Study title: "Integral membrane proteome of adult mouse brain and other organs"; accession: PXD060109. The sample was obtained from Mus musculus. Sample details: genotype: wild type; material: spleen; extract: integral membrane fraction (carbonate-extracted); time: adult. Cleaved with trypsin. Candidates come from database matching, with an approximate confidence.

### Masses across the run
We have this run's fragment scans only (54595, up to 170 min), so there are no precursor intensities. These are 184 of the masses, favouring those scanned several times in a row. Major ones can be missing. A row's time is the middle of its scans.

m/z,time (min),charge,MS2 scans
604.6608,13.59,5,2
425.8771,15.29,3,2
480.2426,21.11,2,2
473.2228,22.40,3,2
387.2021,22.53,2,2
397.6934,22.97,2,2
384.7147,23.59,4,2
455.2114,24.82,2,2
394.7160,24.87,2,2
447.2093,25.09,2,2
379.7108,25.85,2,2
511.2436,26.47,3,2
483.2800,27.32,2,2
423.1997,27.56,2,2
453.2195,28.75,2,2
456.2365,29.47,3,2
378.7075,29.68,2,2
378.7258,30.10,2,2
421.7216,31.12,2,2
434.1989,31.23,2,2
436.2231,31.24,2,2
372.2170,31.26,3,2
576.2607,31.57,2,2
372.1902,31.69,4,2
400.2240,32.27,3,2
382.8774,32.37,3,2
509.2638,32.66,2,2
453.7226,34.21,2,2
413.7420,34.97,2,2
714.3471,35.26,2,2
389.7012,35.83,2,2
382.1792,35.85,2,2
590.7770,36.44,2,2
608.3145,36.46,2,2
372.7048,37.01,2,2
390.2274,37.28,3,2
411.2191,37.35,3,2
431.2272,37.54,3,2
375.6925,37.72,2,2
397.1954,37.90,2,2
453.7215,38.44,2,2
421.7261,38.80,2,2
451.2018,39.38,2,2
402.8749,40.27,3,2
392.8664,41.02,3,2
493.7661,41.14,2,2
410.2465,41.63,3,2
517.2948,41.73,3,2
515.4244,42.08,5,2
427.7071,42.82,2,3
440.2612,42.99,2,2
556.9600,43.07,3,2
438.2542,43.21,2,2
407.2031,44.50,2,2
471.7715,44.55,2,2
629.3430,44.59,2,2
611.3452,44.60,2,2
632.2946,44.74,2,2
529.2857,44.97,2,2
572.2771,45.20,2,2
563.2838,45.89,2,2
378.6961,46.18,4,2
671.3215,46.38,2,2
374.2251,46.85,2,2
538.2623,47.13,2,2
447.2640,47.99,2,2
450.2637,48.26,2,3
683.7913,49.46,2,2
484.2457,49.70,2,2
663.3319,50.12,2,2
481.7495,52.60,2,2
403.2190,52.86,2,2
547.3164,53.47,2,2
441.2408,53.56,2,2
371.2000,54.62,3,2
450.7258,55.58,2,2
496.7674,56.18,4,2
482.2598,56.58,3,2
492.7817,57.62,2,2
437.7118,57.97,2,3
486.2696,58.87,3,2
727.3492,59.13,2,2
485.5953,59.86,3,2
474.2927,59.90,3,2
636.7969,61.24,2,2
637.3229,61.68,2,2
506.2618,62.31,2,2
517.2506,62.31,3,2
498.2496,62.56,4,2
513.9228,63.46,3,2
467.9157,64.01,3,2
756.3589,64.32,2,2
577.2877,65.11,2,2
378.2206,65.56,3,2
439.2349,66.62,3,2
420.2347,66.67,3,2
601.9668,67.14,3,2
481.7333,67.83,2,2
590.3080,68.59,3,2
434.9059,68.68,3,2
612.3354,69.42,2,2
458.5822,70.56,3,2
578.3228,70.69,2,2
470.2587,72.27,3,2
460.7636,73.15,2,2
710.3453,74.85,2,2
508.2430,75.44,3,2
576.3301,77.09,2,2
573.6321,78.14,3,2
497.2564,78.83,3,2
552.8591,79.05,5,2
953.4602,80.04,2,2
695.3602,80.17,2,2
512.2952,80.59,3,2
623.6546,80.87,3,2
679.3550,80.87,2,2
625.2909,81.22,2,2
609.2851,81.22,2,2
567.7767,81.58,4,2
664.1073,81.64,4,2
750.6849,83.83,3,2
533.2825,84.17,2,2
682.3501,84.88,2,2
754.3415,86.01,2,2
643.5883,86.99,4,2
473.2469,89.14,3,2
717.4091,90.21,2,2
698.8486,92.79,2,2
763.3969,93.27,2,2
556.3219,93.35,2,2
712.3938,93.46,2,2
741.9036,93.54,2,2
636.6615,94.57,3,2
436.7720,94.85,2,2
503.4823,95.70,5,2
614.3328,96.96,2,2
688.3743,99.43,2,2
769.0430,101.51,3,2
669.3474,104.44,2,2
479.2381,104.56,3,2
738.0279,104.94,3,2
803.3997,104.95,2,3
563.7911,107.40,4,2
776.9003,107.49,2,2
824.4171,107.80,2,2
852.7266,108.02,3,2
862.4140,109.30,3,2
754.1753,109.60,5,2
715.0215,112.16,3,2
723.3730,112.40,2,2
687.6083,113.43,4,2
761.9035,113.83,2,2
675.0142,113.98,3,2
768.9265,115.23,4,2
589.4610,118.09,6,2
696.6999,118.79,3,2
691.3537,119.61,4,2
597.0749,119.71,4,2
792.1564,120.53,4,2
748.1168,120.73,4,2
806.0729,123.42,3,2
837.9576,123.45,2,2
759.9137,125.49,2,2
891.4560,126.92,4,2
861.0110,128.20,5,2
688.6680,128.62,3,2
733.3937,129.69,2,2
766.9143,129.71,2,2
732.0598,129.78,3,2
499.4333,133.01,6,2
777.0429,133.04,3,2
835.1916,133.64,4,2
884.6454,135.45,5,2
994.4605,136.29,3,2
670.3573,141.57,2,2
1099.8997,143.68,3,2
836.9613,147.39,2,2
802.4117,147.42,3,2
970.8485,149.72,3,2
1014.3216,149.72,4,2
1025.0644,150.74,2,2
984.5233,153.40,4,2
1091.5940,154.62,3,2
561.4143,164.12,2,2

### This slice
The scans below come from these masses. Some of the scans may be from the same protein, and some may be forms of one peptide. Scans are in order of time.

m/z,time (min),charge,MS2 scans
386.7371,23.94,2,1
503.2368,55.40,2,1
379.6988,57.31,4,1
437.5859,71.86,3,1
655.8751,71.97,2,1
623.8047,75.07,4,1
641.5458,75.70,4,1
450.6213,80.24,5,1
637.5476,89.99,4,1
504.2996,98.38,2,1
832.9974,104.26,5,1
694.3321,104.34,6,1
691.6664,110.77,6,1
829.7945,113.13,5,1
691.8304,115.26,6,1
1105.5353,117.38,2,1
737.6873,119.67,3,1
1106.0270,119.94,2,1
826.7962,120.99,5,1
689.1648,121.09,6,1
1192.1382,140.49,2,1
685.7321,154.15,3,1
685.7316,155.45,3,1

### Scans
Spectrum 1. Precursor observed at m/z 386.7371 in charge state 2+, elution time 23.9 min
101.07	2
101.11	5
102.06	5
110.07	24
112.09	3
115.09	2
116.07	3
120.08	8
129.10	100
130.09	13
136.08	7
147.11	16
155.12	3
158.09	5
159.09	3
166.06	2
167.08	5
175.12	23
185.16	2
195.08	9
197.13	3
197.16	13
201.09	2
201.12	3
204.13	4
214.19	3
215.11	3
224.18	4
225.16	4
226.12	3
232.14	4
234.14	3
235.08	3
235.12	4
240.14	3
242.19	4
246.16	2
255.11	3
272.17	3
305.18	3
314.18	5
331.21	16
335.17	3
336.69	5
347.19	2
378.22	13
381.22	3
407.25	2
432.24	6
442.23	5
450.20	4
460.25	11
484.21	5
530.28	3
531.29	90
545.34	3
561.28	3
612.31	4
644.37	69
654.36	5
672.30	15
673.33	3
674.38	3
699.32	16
Proposed sequence: KLAEVGR
Posterior probability: 99%
From: Integrin alpha-IIb (Itga2b, Q9QUM0)
Matched peaks: y5 531.29, y6 644.37, y1 175.12, y3 331.21, precursor-NH3^2 378.22, y4 460.25, a1 101.11, y3-NH3 314.18, y1-NH3 158.09, imm E 102.06, b2-H2O 224.18, b2 242.19, b2-NH3 225.16, y2 232.14, a2 214.19, imm R-NH3 112.09, y2-NH3 215.11, internal AE 201.09

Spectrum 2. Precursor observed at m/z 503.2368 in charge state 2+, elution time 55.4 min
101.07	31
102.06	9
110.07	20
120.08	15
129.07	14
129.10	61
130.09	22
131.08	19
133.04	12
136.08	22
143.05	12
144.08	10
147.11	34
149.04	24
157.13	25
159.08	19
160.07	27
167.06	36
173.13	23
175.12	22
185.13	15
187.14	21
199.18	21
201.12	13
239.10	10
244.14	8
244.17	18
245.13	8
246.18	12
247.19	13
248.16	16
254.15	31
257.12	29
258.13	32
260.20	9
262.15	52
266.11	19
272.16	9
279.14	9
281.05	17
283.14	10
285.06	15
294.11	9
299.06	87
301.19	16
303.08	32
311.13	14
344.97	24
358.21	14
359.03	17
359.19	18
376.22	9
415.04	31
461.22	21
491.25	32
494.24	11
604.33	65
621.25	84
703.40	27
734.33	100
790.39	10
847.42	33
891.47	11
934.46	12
Proposed sequence: [Formyl]-NC[Carbamidomethyl]VLDQTK
Posterior probability: 90%
From: Integrin alpha-IIb (Itga2b, Q9QUM0)
Matched peaks: y5 604.33, y1-H2O 129.10, y1 147.11, b2 303.08, y4 491.25, imm Q 101.07, y6 703.40, y1-NH3 130.09, y3-NH3 359.19, y2 248.16, b2-H2O 285.06, y3-H2O 358.21, imm C(cam) 133.04, b1 143.05, precursor-H2O^2 494.24, y3 376.22

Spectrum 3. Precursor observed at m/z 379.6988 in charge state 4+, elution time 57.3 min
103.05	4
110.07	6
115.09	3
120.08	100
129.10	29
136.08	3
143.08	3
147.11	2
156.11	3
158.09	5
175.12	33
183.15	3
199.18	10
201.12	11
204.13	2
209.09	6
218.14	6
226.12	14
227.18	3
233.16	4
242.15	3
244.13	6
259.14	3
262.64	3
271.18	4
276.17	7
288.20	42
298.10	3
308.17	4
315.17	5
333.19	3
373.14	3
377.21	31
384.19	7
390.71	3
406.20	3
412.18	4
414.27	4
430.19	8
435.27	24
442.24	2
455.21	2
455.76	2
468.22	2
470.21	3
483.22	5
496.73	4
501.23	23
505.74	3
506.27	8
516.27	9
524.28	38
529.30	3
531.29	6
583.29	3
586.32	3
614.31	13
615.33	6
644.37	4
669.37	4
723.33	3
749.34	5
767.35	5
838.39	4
Proposed sequence: DKPIC[Carbamidomethyl]HTTGAFLR
Posterior probability: 90%
From: Integrin alpha-IIb (Itga2b, Q9QUM0)
Matched peaks: imm F 120.08, y2 288.20, y1 175.12, y3 435.27, b2-H2O 226.12, y3^2 218.14, imm H 110.07, b2 244.13, y1-NH3 158.09, y2-NH3 271.18, b9-H2O^2 496.73, b9^2 505.74, internal C[Carbamidomethyl]H 298.10, b8-H2O^2 468.22
Looks chimeric with: KGEDALFTTR (3+), giving y2 276.17, b3 315.17, y3 377.21, b4 430.19, b5 501.23, y4 524.28, b6 614.31

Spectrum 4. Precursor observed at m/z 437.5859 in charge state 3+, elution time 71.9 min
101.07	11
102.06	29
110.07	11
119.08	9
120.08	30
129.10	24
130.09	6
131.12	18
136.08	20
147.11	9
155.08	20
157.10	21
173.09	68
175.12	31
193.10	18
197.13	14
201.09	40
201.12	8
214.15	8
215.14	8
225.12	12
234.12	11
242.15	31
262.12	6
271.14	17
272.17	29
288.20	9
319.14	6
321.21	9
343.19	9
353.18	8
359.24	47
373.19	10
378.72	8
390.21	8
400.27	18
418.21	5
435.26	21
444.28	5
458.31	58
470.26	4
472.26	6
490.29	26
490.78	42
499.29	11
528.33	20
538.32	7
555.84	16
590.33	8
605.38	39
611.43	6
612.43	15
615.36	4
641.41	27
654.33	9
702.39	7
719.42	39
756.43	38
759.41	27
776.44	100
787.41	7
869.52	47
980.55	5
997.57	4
Proposed sequence: AELQLDLQKPR
Posterior probability: 99%
From: Integrin alpha-IIb (Itga2b, Q9QUM0)
Matched peaks: a2 173.09, y7 869.52, y8-NH3^2 490.78, b2 201.09, y6 756.43, y1 175.12, y2 272.17, imm E 102.06, y5 641.41, y8-H2O^2 490.29, y7^2 435.26, y4 528.33, y3 400.27, y9^2 555.84, y8^2 499.29, imm Q 101.07, y5^2 321.21, y6^2 378.72, y8-NH3 980.55, internal LQLD 470.26, y8 997.57
Looks chimeric with: VGNFVALR (2+), giving b2 157.10, b3 271.14, y2 288.20, y3 359.24, b4 418.21, y4 458.31, y5 605.38, y6 719.42, y7 776.44

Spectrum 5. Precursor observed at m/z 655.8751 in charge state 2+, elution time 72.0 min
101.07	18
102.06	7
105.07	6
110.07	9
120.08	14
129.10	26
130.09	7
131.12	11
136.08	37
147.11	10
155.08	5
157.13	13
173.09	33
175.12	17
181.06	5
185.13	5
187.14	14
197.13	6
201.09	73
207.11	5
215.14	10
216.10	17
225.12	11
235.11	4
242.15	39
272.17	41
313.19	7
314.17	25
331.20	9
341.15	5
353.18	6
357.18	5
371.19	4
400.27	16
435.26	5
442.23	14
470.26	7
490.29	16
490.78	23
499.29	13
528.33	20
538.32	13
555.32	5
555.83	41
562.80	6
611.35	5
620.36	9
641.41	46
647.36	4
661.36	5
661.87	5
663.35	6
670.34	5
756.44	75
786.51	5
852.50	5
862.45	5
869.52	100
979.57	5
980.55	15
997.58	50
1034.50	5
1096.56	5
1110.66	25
The same neutral mass as scan 4, in a different charge state and at about the same time. Shared peaks include that scan's y4, y5, y6, y7, y7^2, y8, y8^2 and y9^2.
Proposed sequence: AELQLDLQKPR
Posterior probability: 99%
From: Integrin alpha-IIb (Itga2b, Q9QUM0)
Matched peaks: y7 869.52, y6 756.44, b2 201.09, y8 997.58, y5 641.41, y2 272.17, y9^2 555.83, internal LQ 242.15, a2 173.09, b3 314.17, y9 1110.66, y8-NH3^2 490.78, y4 528.33, imm Q 101.07, y1 175.12, y3 400.27, y8-H2O^2 490.29, y8-NH3 980.55, b4 442.23, y8^2 499.29, y10^2 620.36, imm E 102.06, internal LQLD 470.26, internal ELQ-H2O 353.18, internal QLD 357.18, y8-H2O 979.57, y7^2 435.26, b6 670.34, y10-H2O^2 611.35, b5 555.32, precursor-NH3^2 647.36, internal ELQ 371.19

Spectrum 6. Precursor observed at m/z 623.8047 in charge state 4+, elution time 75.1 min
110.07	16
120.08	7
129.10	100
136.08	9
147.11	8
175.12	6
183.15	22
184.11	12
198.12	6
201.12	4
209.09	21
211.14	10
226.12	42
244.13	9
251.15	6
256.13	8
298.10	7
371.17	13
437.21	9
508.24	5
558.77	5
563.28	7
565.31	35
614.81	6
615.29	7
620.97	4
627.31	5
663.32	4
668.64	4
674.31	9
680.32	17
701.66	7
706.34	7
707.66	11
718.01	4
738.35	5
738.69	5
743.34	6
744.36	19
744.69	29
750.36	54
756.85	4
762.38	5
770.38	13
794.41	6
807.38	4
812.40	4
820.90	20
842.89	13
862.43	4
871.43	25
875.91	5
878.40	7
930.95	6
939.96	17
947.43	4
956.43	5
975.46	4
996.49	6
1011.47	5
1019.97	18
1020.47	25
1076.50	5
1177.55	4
Proposed sequence: DKPIC[Carbamidomethyl]HTTGAFLRDEADFRDK
Posterior probability: 99%
From: Integrin alpha-IIb (Itga2b, Q9QUM0)
Matched peaks: y1-H2O 129.10, y19^3 750.36, b2-H2O 226.12, y4 565.31, b19^3 isotope 744.69, y17^2 isotope 1020.47, b15^2 871.43, internal PI-CO 183.15, y14^2 820.90, b19^3 744.36, y17^2 1019.97, y16^2 939.96, y17^3 680.32, imm H 110.07, y13^2 770.38, internal PIC[Carbamidomethyl] 371.17, internal PI 211.14, b2 244.13, y1 147.11, imm F 120.08, internal C[Carbamidomethyl]H 298.10, y16-H2O^2 930.95, internal PIC[Carbamidomethyl]H 508.24, y17-NH3^2 1011.47, y18^3 718.01, y14-NH3^2 812.40

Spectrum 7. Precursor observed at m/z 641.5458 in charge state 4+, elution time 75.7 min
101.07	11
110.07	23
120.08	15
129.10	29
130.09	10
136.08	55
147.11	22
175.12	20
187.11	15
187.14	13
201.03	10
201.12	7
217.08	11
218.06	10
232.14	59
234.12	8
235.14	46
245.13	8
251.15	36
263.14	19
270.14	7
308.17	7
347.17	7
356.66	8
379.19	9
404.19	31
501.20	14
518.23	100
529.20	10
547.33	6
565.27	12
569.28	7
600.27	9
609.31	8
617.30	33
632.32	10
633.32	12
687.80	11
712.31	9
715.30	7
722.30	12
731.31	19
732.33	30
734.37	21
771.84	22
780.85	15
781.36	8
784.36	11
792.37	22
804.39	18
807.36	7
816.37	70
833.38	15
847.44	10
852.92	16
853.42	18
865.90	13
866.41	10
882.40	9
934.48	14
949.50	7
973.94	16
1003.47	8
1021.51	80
Proposed sequence: LHGEQM[Oxidation]ASYFGHSVAVTDVNGDGR
Posterior probability: 99%
From: Integrin alpha-IIb (Itga2b, Q9QUM0)
Matched peaks: y5 518.23, b15^2 816.37, y2 232.14, imm Y 136.08, b2 251.15, y6 617.30, y4 404.19, y7 732.33, imm H 110.07, b14-H2O^2 771.84, y1 175.12, b13^2 731.31, b18^2 973.94, internal SV 187.11, y8 833.38, b14^2 780.85, imm F 120.08, y5-NH3 501.20, b16^2 865.90, b5 565.27, internal TD 217.08, b12^2 687.80, imm Q 101.07, y17-NH3^2 882.40, b6 712.31, y6-NH3 600.27, b6^2 356.66, y10 1003.47, y7-NH3 715.30, internal VT 201.12, b15-H2O^2 807.36, y3 347.17

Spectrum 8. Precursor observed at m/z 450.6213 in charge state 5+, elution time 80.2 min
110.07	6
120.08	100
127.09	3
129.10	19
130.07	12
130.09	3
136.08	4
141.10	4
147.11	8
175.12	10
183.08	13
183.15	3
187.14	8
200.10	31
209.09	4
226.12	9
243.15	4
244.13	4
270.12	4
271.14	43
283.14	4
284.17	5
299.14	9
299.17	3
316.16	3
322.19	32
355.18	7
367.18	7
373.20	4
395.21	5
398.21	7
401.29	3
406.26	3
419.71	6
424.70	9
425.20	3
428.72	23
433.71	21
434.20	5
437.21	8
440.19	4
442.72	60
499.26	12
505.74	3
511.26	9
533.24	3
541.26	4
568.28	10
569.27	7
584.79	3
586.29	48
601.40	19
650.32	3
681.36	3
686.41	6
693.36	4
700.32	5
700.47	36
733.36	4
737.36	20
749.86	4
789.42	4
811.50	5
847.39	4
Against scan 3, the neutral mass is about 733.30 Da heavier. Recurring here: that scan's b2, b9^2 and y1. Moved by the same mass, divided by the ion's charge: that scan's y3^2 to 584.79 (y9^2 here).
Proposed sequence: DKPIC[Carbamidomethyl]HTTGAFLRDEADFR
Posterior probability: 90%
From: Integrin alpha-IIb (Itga2b, Q9QUM0)
Matched peaks: imm F 120.08, y2 322.19, internal KPIC[Carbamidomethyl] 499.26, y1 175.12, b2-H2O 226.12, y8^2 511.26, b5-NH3^2 299.14, y3 437.21, imm H 110.07, b10^2 541.26, b2 244.13, y9^2 584.79, b9^2 505.74
Looks chimeric with: AQVSLLIR (2+), giving b2 200.10, b3 299.17, y3 401.29, y5 601.40, y6 700.47

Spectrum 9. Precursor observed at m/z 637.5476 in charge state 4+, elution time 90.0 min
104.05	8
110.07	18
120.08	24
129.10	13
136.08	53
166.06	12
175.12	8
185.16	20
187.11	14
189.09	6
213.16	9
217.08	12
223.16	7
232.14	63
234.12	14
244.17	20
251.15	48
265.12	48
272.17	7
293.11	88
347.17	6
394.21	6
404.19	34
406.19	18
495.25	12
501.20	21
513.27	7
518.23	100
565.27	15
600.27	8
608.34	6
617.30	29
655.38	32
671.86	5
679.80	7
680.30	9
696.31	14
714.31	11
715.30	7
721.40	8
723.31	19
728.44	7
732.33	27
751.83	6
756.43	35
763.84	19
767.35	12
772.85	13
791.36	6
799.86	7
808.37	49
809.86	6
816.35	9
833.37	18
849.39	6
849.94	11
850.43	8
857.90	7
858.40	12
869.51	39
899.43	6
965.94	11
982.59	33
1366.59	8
Against scan 7, this peptide measures about 15.99 Da lighter. Recurring here: scan 7's y1, y2, y3, y4, y5, y6, y7 and y8. Moved by the same mass, divided by the ion's charge: that scan's b6 to 696.31, b12^2 to 679.80, b13^2 to 723.31, b14^2 to 772.85, b15^2 to 808.37.
Proposed sequence: LHGEQMASYFGHSVAVTDVNGDGR
Posterior probability: 99%
From: Integrin alpha-IIb (Itga2b, Q9QUM0)
Matched peaks: y5 518.23, y2 232.14, imm Y 136.08, b15^2 808.37, b2 251.15, y4 404.19, y6 617.30, y7 732.33, imm F 120.08, y5-NH3 501.20, b13^2 723.31, b14-H2O^2 763.84, y8 833.37, imm H 110.07, b5 565.27, internal SV 187.11, b6 696.31, b14^2 772.85, internal TD 217.08, b16^2 isotope 858.40, b7 767.35, y7-H2O 714.31, b18^2 965.94, y8-NH3 816.35, b12^2 isotope 680.30, y1 175.12, imm M 104.05, y6-NH3 600.27, a2 223.16, b15-NH3^2 799.86, b16^2 857.90, b12^2 679.80, y7-NH3 715.30, b16-NH3^2 849.39, y3 347.17, internal TD-CO 189.09, b17-H2O^2 899.43

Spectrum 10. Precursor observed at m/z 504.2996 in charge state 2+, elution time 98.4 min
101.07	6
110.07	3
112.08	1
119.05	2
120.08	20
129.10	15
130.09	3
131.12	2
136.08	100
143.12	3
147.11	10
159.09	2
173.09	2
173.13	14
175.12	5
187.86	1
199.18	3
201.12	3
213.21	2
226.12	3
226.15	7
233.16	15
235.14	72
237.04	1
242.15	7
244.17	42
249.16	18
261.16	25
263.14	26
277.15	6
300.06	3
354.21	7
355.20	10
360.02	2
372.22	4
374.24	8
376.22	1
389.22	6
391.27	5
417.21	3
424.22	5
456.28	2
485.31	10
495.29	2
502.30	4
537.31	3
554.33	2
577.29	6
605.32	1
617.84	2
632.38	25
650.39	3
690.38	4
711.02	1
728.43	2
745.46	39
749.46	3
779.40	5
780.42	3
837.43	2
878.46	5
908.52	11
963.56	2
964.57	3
Proposed sequence: VYLFLQPK
Posterior probability: 99%
From: Integrin alpha-IIb (Itga2b, Q9QUM0)
Matched peaks: imm Y 136.08, a2 235.14, y2 244.17, y6 745.46, b2 263.14, y5 632.38, internal LF 261.16, imm F 120.08, internal YL-CO 249.16, y1-H2O 129.10, internal LF-CO 233.16, y7 908.52, y4 485.31, y1 147.11, y3-NH3 355.20, internal LFL 374.24, y3-H2O 354.21, internal LQ 242.15, y2-H2O 226.15, internal FLQ 389.22, internal YL 277.15, imm Q 101.07, internal YLF 424.22, y3 372.22, internal LFLQ 502.30, y1-NH3 130.09, internal QP 226.12, internal YLFL 537.31, y6-NH3 728.43, b3 376.22

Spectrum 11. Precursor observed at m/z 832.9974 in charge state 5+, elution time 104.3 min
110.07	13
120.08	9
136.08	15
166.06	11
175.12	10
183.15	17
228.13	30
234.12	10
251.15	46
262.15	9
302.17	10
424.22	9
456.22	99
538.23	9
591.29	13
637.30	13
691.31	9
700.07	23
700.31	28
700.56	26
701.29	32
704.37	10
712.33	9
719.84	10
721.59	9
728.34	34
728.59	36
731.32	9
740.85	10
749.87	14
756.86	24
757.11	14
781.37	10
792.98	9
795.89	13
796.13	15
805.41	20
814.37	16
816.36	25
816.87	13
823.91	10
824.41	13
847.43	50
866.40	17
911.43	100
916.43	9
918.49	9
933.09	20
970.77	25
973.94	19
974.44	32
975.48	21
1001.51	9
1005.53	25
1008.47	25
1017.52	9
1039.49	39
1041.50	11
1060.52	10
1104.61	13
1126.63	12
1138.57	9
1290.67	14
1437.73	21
Against scan 7, this peptide measures about 1597.80 Da heavier. Shared peaks include scan 7's b2, b13^2, b15^2, b18^2 and y1.
Proposed sequence: LHGEQM[Oxidation]ASYFGHSVAVTDVNGDGRHDLLVGAPLYM[Oxidation]ESR
Posterior probability: 90%
From: Integrin alpha-IIb (Itga2b, Q9QUM0)
Matched peaks: y7 911.43, y7^2 456.22, y7-CH4SO 847.43, b2 251.15, y9 1039.49, y5 701.29, b18^2 isotope 974.44, internal VGA 228.13, b27^3 970.77, b15^2 816.36, b28^3 1008.47, y27^3 975.48, b26^3 933.09, b18^2 973.94, y6 814.37, imm Y 136.08, imm H 110.07, y5-CH4SO 637.30, b29^3 1041.50, b30^3 1060.52, y1 175.12, b17^2 916.43, y2 262.15, y18^2 1001.51, y7-CH4SO^2 424.22, b13^2 731.32, y10 1138.57, y4 538.23, imm F 120.08

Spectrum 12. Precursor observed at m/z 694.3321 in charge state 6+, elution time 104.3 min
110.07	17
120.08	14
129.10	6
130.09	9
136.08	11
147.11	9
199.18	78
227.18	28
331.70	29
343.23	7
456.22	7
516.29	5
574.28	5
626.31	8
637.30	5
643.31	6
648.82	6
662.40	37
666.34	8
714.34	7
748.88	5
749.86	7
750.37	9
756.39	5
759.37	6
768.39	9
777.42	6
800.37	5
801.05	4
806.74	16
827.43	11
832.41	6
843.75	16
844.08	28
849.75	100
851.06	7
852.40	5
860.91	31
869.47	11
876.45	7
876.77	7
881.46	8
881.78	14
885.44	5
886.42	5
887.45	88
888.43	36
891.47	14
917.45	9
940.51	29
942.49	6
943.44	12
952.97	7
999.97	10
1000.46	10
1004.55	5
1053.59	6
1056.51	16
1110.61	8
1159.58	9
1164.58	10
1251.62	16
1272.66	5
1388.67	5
Proposed sequence: LHGEQM[Oxidation]ASYFGHSVAVTDVNGDGRHDLLVGAPLYM[Oxidation]ESR
Posterior probability: 60%
Other possibilities: something else, 40%
From: Integrin alpha-IIb (Itga2b, Q9QUM0), if the peptide is right
Matched peaks: y23^3 844.08, imm H 110.07, y11 1251.62, imm F 120.08, imm Y 136.08, y7^2 456.22, y5-CH4SO 637.30
Looks chimeric with: ILEDRLEALGFQHSC[Carbamidomethyl]INDYRPVK (4+), giving y1 147.11, b2 227.18, y3 343.23, y5 662.40, y6 777.42, b7 869.47, y7 891.47, b8 940.51, y8 1004.55, b9 1053.59, b10 1110.61, y9 1164.58, y11 1388.67

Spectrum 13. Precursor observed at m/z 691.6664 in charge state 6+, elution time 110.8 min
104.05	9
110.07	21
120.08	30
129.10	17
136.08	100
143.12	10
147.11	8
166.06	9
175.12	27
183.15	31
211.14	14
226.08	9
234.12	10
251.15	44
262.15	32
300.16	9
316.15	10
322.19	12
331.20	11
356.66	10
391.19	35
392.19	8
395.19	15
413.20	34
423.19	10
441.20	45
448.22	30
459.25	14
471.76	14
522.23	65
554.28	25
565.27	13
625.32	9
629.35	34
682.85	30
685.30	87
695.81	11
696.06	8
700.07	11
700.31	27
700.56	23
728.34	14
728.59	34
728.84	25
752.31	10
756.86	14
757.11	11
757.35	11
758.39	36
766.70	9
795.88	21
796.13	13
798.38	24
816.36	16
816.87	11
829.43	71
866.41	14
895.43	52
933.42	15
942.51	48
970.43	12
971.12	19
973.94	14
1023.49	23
Relative to scan 11, the neutral mass is about 16.00 Da lighter. Shared peaks include that scan's b2, b15^2, b18^2, y1 and y2. Moved by the same mass, divided by the ion's charge: scan 11's y4 to 522.23, y5 to 685.30, y6 to 798.38, y7 to 895.43, y7^2 to 448.22.
Proposed sequence: LHGEQM[Oxidation]ASYFGHSVAVTDVNGDGRHDLLVGAPLYMESR
Posterior probability: 90%
From: Integrin alpha-IIb (Itga2b, Q9QUM0)
Matched peaks: imm Y 136.08, y5 685.30, y4 522.23, y7 895.43, b2 251.15, y3 391.19, y2 262.15, internal PL-CO 183.15, imm F 120.08, y7^2 448.22, y1 175.12, y6 798.38, y9 1023.49, imm H 110.07, b15^2 816.36, internal PL 211.14, b18^2 973.94, b5 565.27, b6^2 356.66, imm M 104.05

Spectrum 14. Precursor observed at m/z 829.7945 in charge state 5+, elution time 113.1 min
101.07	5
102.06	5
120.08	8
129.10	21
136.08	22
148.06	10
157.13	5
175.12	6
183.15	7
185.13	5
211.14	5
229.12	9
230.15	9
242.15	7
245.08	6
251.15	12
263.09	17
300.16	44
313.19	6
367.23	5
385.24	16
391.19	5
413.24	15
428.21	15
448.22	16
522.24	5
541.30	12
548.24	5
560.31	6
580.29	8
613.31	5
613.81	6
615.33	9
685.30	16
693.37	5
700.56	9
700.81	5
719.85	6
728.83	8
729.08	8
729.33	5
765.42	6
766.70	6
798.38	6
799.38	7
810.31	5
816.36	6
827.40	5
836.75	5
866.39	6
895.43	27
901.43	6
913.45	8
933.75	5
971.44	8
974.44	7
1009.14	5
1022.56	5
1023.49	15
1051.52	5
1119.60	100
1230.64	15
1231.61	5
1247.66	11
Same neutral mass as scan 13, in a different charge state, but 2 min later. The peaks in common include scan 13's y1, y3, y4, y5, y6, y7, y7^2 and y9.
Proposed sequence: LHGEQM[Oxidation]ASYFGHSVAVTDVNGDGRHDLLVGAPLYMESR
Posterior probability: 60%
Other possibilities: something else, 40%
From: Integrin alpha-IIb (Itga2b, Q9QUM0), if the peptide is right
Matched peaks: y7 895.43, imm Y 136.08, y7^2 448.22, y5 685.30, y9 1023.49, b2 251.15, imm F 120.08, y6 798.38, b15^2 816.36, y1 175.12, imm E 102.06, y3 391.19, imm Q 101.07, y4 522.24

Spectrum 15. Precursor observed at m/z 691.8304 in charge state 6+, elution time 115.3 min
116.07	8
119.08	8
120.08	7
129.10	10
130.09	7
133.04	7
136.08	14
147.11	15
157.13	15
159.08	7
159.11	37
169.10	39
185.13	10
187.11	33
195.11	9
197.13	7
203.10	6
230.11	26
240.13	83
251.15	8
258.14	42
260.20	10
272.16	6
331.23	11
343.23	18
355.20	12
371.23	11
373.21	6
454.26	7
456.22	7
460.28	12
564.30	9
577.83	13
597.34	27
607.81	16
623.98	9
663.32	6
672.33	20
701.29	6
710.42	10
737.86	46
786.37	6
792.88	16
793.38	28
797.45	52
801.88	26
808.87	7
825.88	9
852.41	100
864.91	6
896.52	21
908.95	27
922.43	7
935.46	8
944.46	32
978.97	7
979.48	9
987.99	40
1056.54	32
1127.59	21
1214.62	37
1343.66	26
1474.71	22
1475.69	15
Proposed sequence: not identified

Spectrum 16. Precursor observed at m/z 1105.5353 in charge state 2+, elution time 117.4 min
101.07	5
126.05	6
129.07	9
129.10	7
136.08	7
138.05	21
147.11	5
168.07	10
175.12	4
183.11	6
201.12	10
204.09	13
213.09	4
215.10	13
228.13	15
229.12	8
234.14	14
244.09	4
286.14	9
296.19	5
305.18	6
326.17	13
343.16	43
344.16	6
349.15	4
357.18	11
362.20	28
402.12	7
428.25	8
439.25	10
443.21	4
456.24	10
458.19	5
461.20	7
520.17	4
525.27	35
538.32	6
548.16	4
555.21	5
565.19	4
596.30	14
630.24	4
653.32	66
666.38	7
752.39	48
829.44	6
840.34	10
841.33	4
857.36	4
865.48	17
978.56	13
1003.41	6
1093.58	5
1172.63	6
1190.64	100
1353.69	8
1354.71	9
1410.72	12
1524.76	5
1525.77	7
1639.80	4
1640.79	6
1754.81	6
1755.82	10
Proposed sequence: GAVDIDDNGYPDLIVGAYGASK
Posterior probability: 99%
From: Integrin alpha-IIb (Itga2b, Q9QUM0)
Matched peaks: y12 1190.64, y7 653.32, y8 752.39, b4 343.16, y5 525.27, y4 362.20, y9 865.48, b3 228.13, y6 596.30, y2 234.14, y10 978.56, internal VD 215.10, internal PDL 326.17, y14 1410.72, b9-NH3 840.34, internal PDLI 439.25, internal DI-CO 201.12, y17 isotope 1755.82, b5 456.24, b2 129.07, internal AVD 286.14, y13 isotope 1354.71, internal DI 229.12, a5 428.25, y13 1353.69, y15 isotope 1525.77, y1-H2O 129.10, internal DDNG 402.12, imm Y 136.08, y17 1754.81, internal PDLIV 538.32, y12-H2O 1172.63, y3 305.18, a2 101.07, y1 147.11, y11 1093.58, internal IDDN 458.19, y15 1524.76, y16 1639.80, internal PD 213.09, internal GAYG 349.15, b9 857.36, internal VDID 443.21

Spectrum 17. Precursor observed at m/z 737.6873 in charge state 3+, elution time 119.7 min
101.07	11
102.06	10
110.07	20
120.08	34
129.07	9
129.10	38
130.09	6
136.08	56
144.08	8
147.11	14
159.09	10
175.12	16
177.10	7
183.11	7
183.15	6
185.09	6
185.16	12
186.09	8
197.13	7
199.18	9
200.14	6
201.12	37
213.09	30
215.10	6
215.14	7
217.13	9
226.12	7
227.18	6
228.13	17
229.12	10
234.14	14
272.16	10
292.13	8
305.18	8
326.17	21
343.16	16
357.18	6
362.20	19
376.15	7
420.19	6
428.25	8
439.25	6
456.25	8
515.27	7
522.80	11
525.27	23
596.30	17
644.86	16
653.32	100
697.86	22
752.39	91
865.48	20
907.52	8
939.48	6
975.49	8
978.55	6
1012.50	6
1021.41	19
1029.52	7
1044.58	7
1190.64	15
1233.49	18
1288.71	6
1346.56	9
Against scan 16, the neutral mass is about 0.98 Da heavier. The peaks in common include scan 16's y3, y4, y5, y6, y7, y8, y9 and y12.
Proposed sequence: GAVDIDDN[Deamidated]GYPDLIVGAYGASK
Posterior probability: 95%
From: Integrin alpha-IIb (Itga2b, Q9QUM0)
Matched peaks: y7 653.32, y8 752.39, imm Y 136.08, y1-H2O 129.10, internal DI-CO 201.12, internal PD 213.09, y5 525.27, internal PDL 326.17, y9 865.48, y4 362.20, b10 1021.41, b12 1233.49, y6 596.30, b3 228.13, b4 343.16, y12 1190.64, y1 147.11, y2 234.14, a2 101.07, internal DI 229.12, internal LI-CO 199.18, b2 129.07, b5 456.25, a5 428.25, y3 305.18, internal GAY 292.13, internal YPD 376.15, y1-NH3 130.09, internal LI 227.18, internal PDLI 439.25, a3 200.14, internal PD-CO 185.09, internal VD 215.10

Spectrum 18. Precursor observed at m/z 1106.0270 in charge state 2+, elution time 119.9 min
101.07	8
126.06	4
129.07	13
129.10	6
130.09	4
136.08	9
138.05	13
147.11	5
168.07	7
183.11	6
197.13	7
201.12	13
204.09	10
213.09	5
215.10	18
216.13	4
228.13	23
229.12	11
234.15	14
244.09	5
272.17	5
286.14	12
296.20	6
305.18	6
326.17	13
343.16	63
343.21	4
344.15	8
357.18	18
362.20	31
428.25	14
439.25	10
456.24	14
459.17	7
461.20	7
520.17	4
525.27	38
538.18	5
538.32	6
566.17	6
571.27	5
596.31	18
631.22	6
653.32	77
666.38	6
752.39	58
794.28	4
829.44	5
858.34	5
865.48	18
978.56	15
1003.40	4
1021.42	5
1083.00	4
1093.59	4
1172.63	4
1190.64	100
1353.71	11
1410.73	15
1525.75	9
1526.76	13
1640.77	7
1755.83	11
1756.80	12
Same neutral mass as scan 17, at another charge and at about the same time. Recurring here: that scan's y3, y4, y5, y6, y7, y8, y9 and y12.
Proposed sequence: GAVDIDDN[Deamidated]GYPDLIVGAYGASK
Posterior probability: 99%
From: Integrin alpha-IIb (Itga2b, Q9QUM0)
Matched peaks: y12 1190.64, y7 653.32, b4 343.16, y8 752.39, y5 525.27, y4 362.20, b3 228.13, y9 865.48, y6 596.31, internal VD 215.10, y10 978.56, y14 1410.73, y2 234.15, b5 456.24, a5 428.25, b2 129.07, internal PDL 326.17, internal DI-CO 201.12, y15 isotope 1526.76, internal AVD 286.14, internal DI 229.12, y17 1755.83, y13 1353.71, internal PDLI 439.25, imm Y 136.08, y15 1525.75, internal DID 344.15, a2 101.07, y16 1640.77, internal DIDD 459.17, y1-H2O 129.10, y3 305.18, internal PDLIV 538.32, y1 147.11, internal PD 213.09, b9 858.34, b10 1021.42, b6 571.27, y11 1093.59, y12-H2O 1172.63, b10-H2O 1003.40, y2-H2O 216.13, y1-NH3 130.09

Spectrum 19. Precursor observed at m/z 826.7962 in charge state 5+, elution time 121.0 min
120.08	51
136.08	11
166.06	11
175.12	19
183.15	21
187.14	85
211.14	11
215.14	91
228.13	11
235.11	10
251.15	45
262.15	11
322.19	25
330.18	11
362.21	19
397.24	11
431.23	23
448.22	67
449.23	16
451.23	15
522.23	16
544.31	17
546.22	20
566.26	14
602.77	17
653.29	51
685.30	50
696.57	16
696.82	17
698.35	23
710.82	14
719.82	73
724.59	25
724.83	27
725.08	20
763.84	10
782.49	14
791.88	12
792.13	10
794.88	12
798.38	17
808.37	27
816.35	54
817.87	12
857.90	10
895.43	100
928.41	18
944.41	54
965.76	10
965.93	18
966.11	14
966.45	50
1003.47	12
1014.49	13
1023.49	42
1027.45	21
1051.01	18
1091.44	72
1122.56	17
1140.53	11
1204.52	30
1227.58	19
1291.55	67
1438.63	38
Relative to scan 13, this peptide measures about 15.01 Da lighter. The peaks in common include that scan's y1, y2, y4, y5, y6, y7, y7^2 and y9.
Proposed sequence: LHGEQMASYFGHSVAVTDVN[Deamidated]GDGRHDLLVGAPLYMESR
Posterior probability: 75%
Other possibilities: something else, 25%
From: Integrin alpha-IIb (Itga2b, Q9QUM0), if the peptide is right
Matched peaks: y7 895.43, y7^2 448.22, imm F 120.08, y5 685.30, b2 251.15, y9 1023.49, b15^2 808.37, y1 175.12, y19^2 1051.01, b18^2 965.93, y6 798.38, y10 1122.56, y4 522.23, b28^3 1003.47, imm Y 136.08, internal VGA 228.13, y2 262.15, b14-H2O^2 763.84, b16^2 857.90

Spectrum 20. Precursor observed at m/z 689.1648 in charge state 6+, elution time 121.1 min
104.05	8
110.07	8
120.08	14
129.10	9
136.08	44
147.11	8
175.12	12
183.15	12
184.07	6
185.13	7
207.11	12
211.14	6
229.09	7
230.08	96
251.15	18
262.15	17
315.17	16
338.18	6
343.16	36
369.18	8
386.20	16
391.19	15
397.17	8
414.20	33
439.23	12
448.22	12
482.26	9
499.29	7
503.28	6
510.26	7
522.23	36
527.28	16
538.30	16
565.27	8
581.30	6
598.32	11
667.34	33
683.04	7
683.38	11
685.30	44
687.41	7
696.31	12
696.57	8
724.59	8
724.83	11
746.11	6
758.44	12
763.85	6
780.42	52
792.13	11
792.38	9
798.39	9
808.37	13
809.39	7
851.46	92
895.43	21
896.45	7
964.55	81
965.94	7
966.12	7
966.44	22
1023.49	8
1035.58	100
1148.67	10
Against scan 13, the neutral mass is about 15.01 Da lighter. The peaks in common include scan 13's y2, y3, y4, y5, y6, y7, y7^2 and y9.
Proposed sequence: LHGEQMASYFGHSVAVTDVN[Deamidated]GDGRHDLLVGAPLYMESR
Posterior probability: 85%
Other possibilities: something else, 15%
From: Integrin alpha-IIb (Itga2b, Q9QUM0)
Matched peaks: internal GDG 230.08, y5 685.30, imm Y 136.08, y4 522.23, y7 895.43, b2 251.15, y2 262.15, y3 391.19, imm F 120.08, b15^2 808.37, y7^2 448.22, y1 175.12, b6 696.31, y6 798.39, y9 1023.49, b5 565.27, imm M 104.05, imm H 110.07, b18^2 965.94, b14-H2O^2 763.85

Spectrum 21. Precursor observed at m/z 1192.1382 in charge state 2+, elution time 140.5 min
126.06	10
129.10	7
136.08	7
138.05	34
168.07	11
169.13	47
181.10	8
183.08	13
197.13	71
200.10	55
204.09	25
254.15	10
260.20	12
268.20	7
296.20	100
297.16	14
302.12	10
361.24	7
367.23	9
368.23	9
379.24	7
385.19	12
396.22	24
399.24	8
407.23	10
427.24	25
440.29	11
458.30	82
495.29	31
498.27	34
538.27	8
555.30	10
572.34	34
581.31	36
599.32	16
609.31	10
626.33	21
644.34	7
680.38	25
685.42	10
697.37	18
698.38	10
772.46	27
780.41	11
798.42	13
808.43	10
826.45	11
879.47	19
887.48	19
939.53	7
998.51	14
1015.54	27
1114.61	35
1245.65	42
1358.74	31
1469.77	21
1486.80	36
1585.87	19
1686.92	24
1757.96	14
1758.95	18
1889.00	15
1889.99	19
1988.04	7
Proposed sequence: AQPVVMATVQLMVQDSLNPTLK
Posterior probability: 99%
From: Integrin alpha-IIb (Itga2b, Q9QUM0)
Matched peaks: internal PVV 296.20, y4 458.30, internal PV 197.13, b2 200.10, internal PV-CO 169.13, y11 1245.65, y13 1486.80, y10 1114.61, y5 572.34, internal PVVMA 498.27, y12 1358.74, b5 495.29, y9 1015.54, y7 772.46, internal PVVM 427.24, b4 396.22, y15 1686.92, y13-NH3 1469.77, b6 626.33, y16^2 879.47, y8 887.48, y17 isotope 1889.99, y14 1585.87, b7 697.37, y16 isotope 1758.95, internal PVVMAT 599.32, y17 1889.00, y9-NH3 998.51, y16 1757.96, b3 297.16, b2-NH3 183.08, b8 798.42, y2 260.20, y4-H2O 440.29, b8-H2O 780.41, b6-NH3 609.31, y5-NH3 555.30, y6 685.42, a4 368.23, y1-H2O 129.10, y18 1988.04, y3 361.24

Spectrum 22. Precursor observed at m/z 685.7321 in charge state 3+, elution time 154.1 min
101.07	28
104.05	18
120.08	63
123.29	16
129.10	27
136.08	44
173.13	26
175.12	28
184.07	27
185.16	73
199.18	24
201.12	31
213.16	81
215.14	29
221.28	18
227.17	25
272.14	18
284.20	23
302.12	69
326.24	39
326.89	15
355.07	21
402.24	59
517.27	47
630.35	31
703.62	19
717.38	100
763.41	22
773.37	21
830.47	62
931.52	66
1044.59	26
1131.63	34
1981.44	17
Proposed sequence: VLLLASQQASLTLSLDLGGR
Posterior probability: 99%
From: Integrin alpha-IIb (Itga2b, Q9QUM0)
Matched peaks: y7 717.38, b2 213.16, a2 185.16, y9 931.52, y8 830.47, y4 402.24, y5 517.27, b3 326.24, y11 1131.63, internal SL 201.12, y6 630.35, internal LT 215.14, imm Q 101.07, y1 175.12, internal SL-CO 173.13, y10 1044.59, internal LL 227.17, internal LL-CO 199.18, y3-NH3 272.14

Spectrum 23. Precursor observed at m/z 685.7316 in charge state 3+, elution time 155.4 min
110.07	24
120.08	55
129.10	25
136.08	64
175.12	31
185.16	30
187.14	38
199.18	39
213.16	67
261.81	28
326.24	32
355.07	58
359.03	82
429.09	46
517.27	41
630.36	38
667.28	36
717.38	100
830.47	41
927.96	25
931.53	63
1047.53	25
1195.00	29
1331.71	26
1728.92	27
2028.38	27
The same precursor as scan 22. The peaks in common include that scan's b2, b3, y1, y5, y6, y7, y8 and y9.
Proposed sequence: VLLLASQQASLTLSLDLGGR
Posterior probability: 90%
From: Integrin alpha-IIb (Itga2b, Q9QUM0)
Matched peaks: y7 717.38, b2 213.16, y9 931.53, y8 830.47, y5 517.27, y6 630.36, b3 326.24, y1 175.12, a2 185.16

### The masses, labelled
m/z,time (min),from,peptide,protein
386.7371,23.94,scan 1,KLAEVGR,Itga2b
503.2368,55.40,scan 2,[Formyl]-NC[Carbamidomethyl]VLDQTK,Itga2b
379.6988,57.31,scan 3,DKPIC[Carbamidomethyl]HTTGAFLR,Itga2b
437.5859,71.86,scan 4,AELQLDLQKPR,Itga2b
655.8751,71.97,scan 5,AELQLDLQKPR,Itga2b
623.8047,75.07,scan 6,DKPIC[Carbamidomethyl]HTTGAFLRDEADFRDK,Itga2b
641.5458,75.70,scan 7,LHGEQM[Oxidation]ASYFGHSVAVTDVNGDGR,Itga2b
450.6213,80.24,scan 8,DKPIC[Carbamidomethyl]HTTGAFLRDEADFR,Itga2b
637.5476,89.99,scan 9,LHGEQMASYFGHSVAVTDVNGDGR,Itga2b
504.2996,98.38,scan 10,VYLFLQPK,Itga2b
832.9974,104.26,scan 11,LHGEQM[Oxidation]ASYFGHSVAVTDVNGDGRHDLLVGAPLYM[Oxidation]ESR,Itga2b
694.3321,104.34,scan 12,LHGEQM[Oxidation]ASYFGHSVAVTDVNGDGRHDLLVGAPLYM[Oxidation]ESR (uncertain),"Itga2b, if the peptide is right"
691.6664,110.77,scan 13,LHGEQM[Oxidation]ASYFGHSVAVTDVNGDGRHDLLVGAPLYMESR,Itga2b
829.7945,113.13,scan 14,LHGEQM[Oxidation]ASYFGHSVAVTDVNGDGRHDLLVGAPLYMESR (uncertain),"Itga2b, if the peptide is right"
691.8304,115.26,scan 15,no label,-
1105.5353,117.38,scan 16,GAVDIDDNGYPDLIVGAYGASK,Itga2b
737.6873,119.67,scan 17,GAVDIDDN[Deamidated]GYPDLIVGAYGASK,Itga2b
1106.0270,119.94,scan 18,GAVDIDDN[Deamidated]GYPDLIVGAYGASK,Itga2b
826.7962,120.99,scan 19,LHGEQMASYFGHSVAVTDVN[Deamidated]GDGRHDLLVGAPLYMESR (uncertain),"Itga2b, if the peptide is right"
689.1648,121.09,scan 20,LHGEQMASYFGHSVAVTDVN[Deamidated]GDGRHDLLVGAPLYMESR,Itga2b
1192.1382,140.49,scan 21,AQPVVMATVQLMVQDSLNPTLK,Itga2b
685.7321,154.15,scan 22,VLLLASQQASLTLSLDLGGR,Itga2b
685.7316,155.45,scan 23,VLLLASQQASLTLSLDLGGR,Itga2b

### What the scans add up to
- Scans 1, 2, 3, 4, 5, 6, 7, 8, 9, 10, 11, 13, 16, 17, 18, 20, 21, 22 and 23: 12 peptides of Integrin alpha-IIb (Itga2b, Q9QUM0). These scans cover residues 310-347, 351-365, 453-474, 480-509, 536-546 and 551-591 of its 1033 residues. Scans 12, 14 and 19 may belong here too.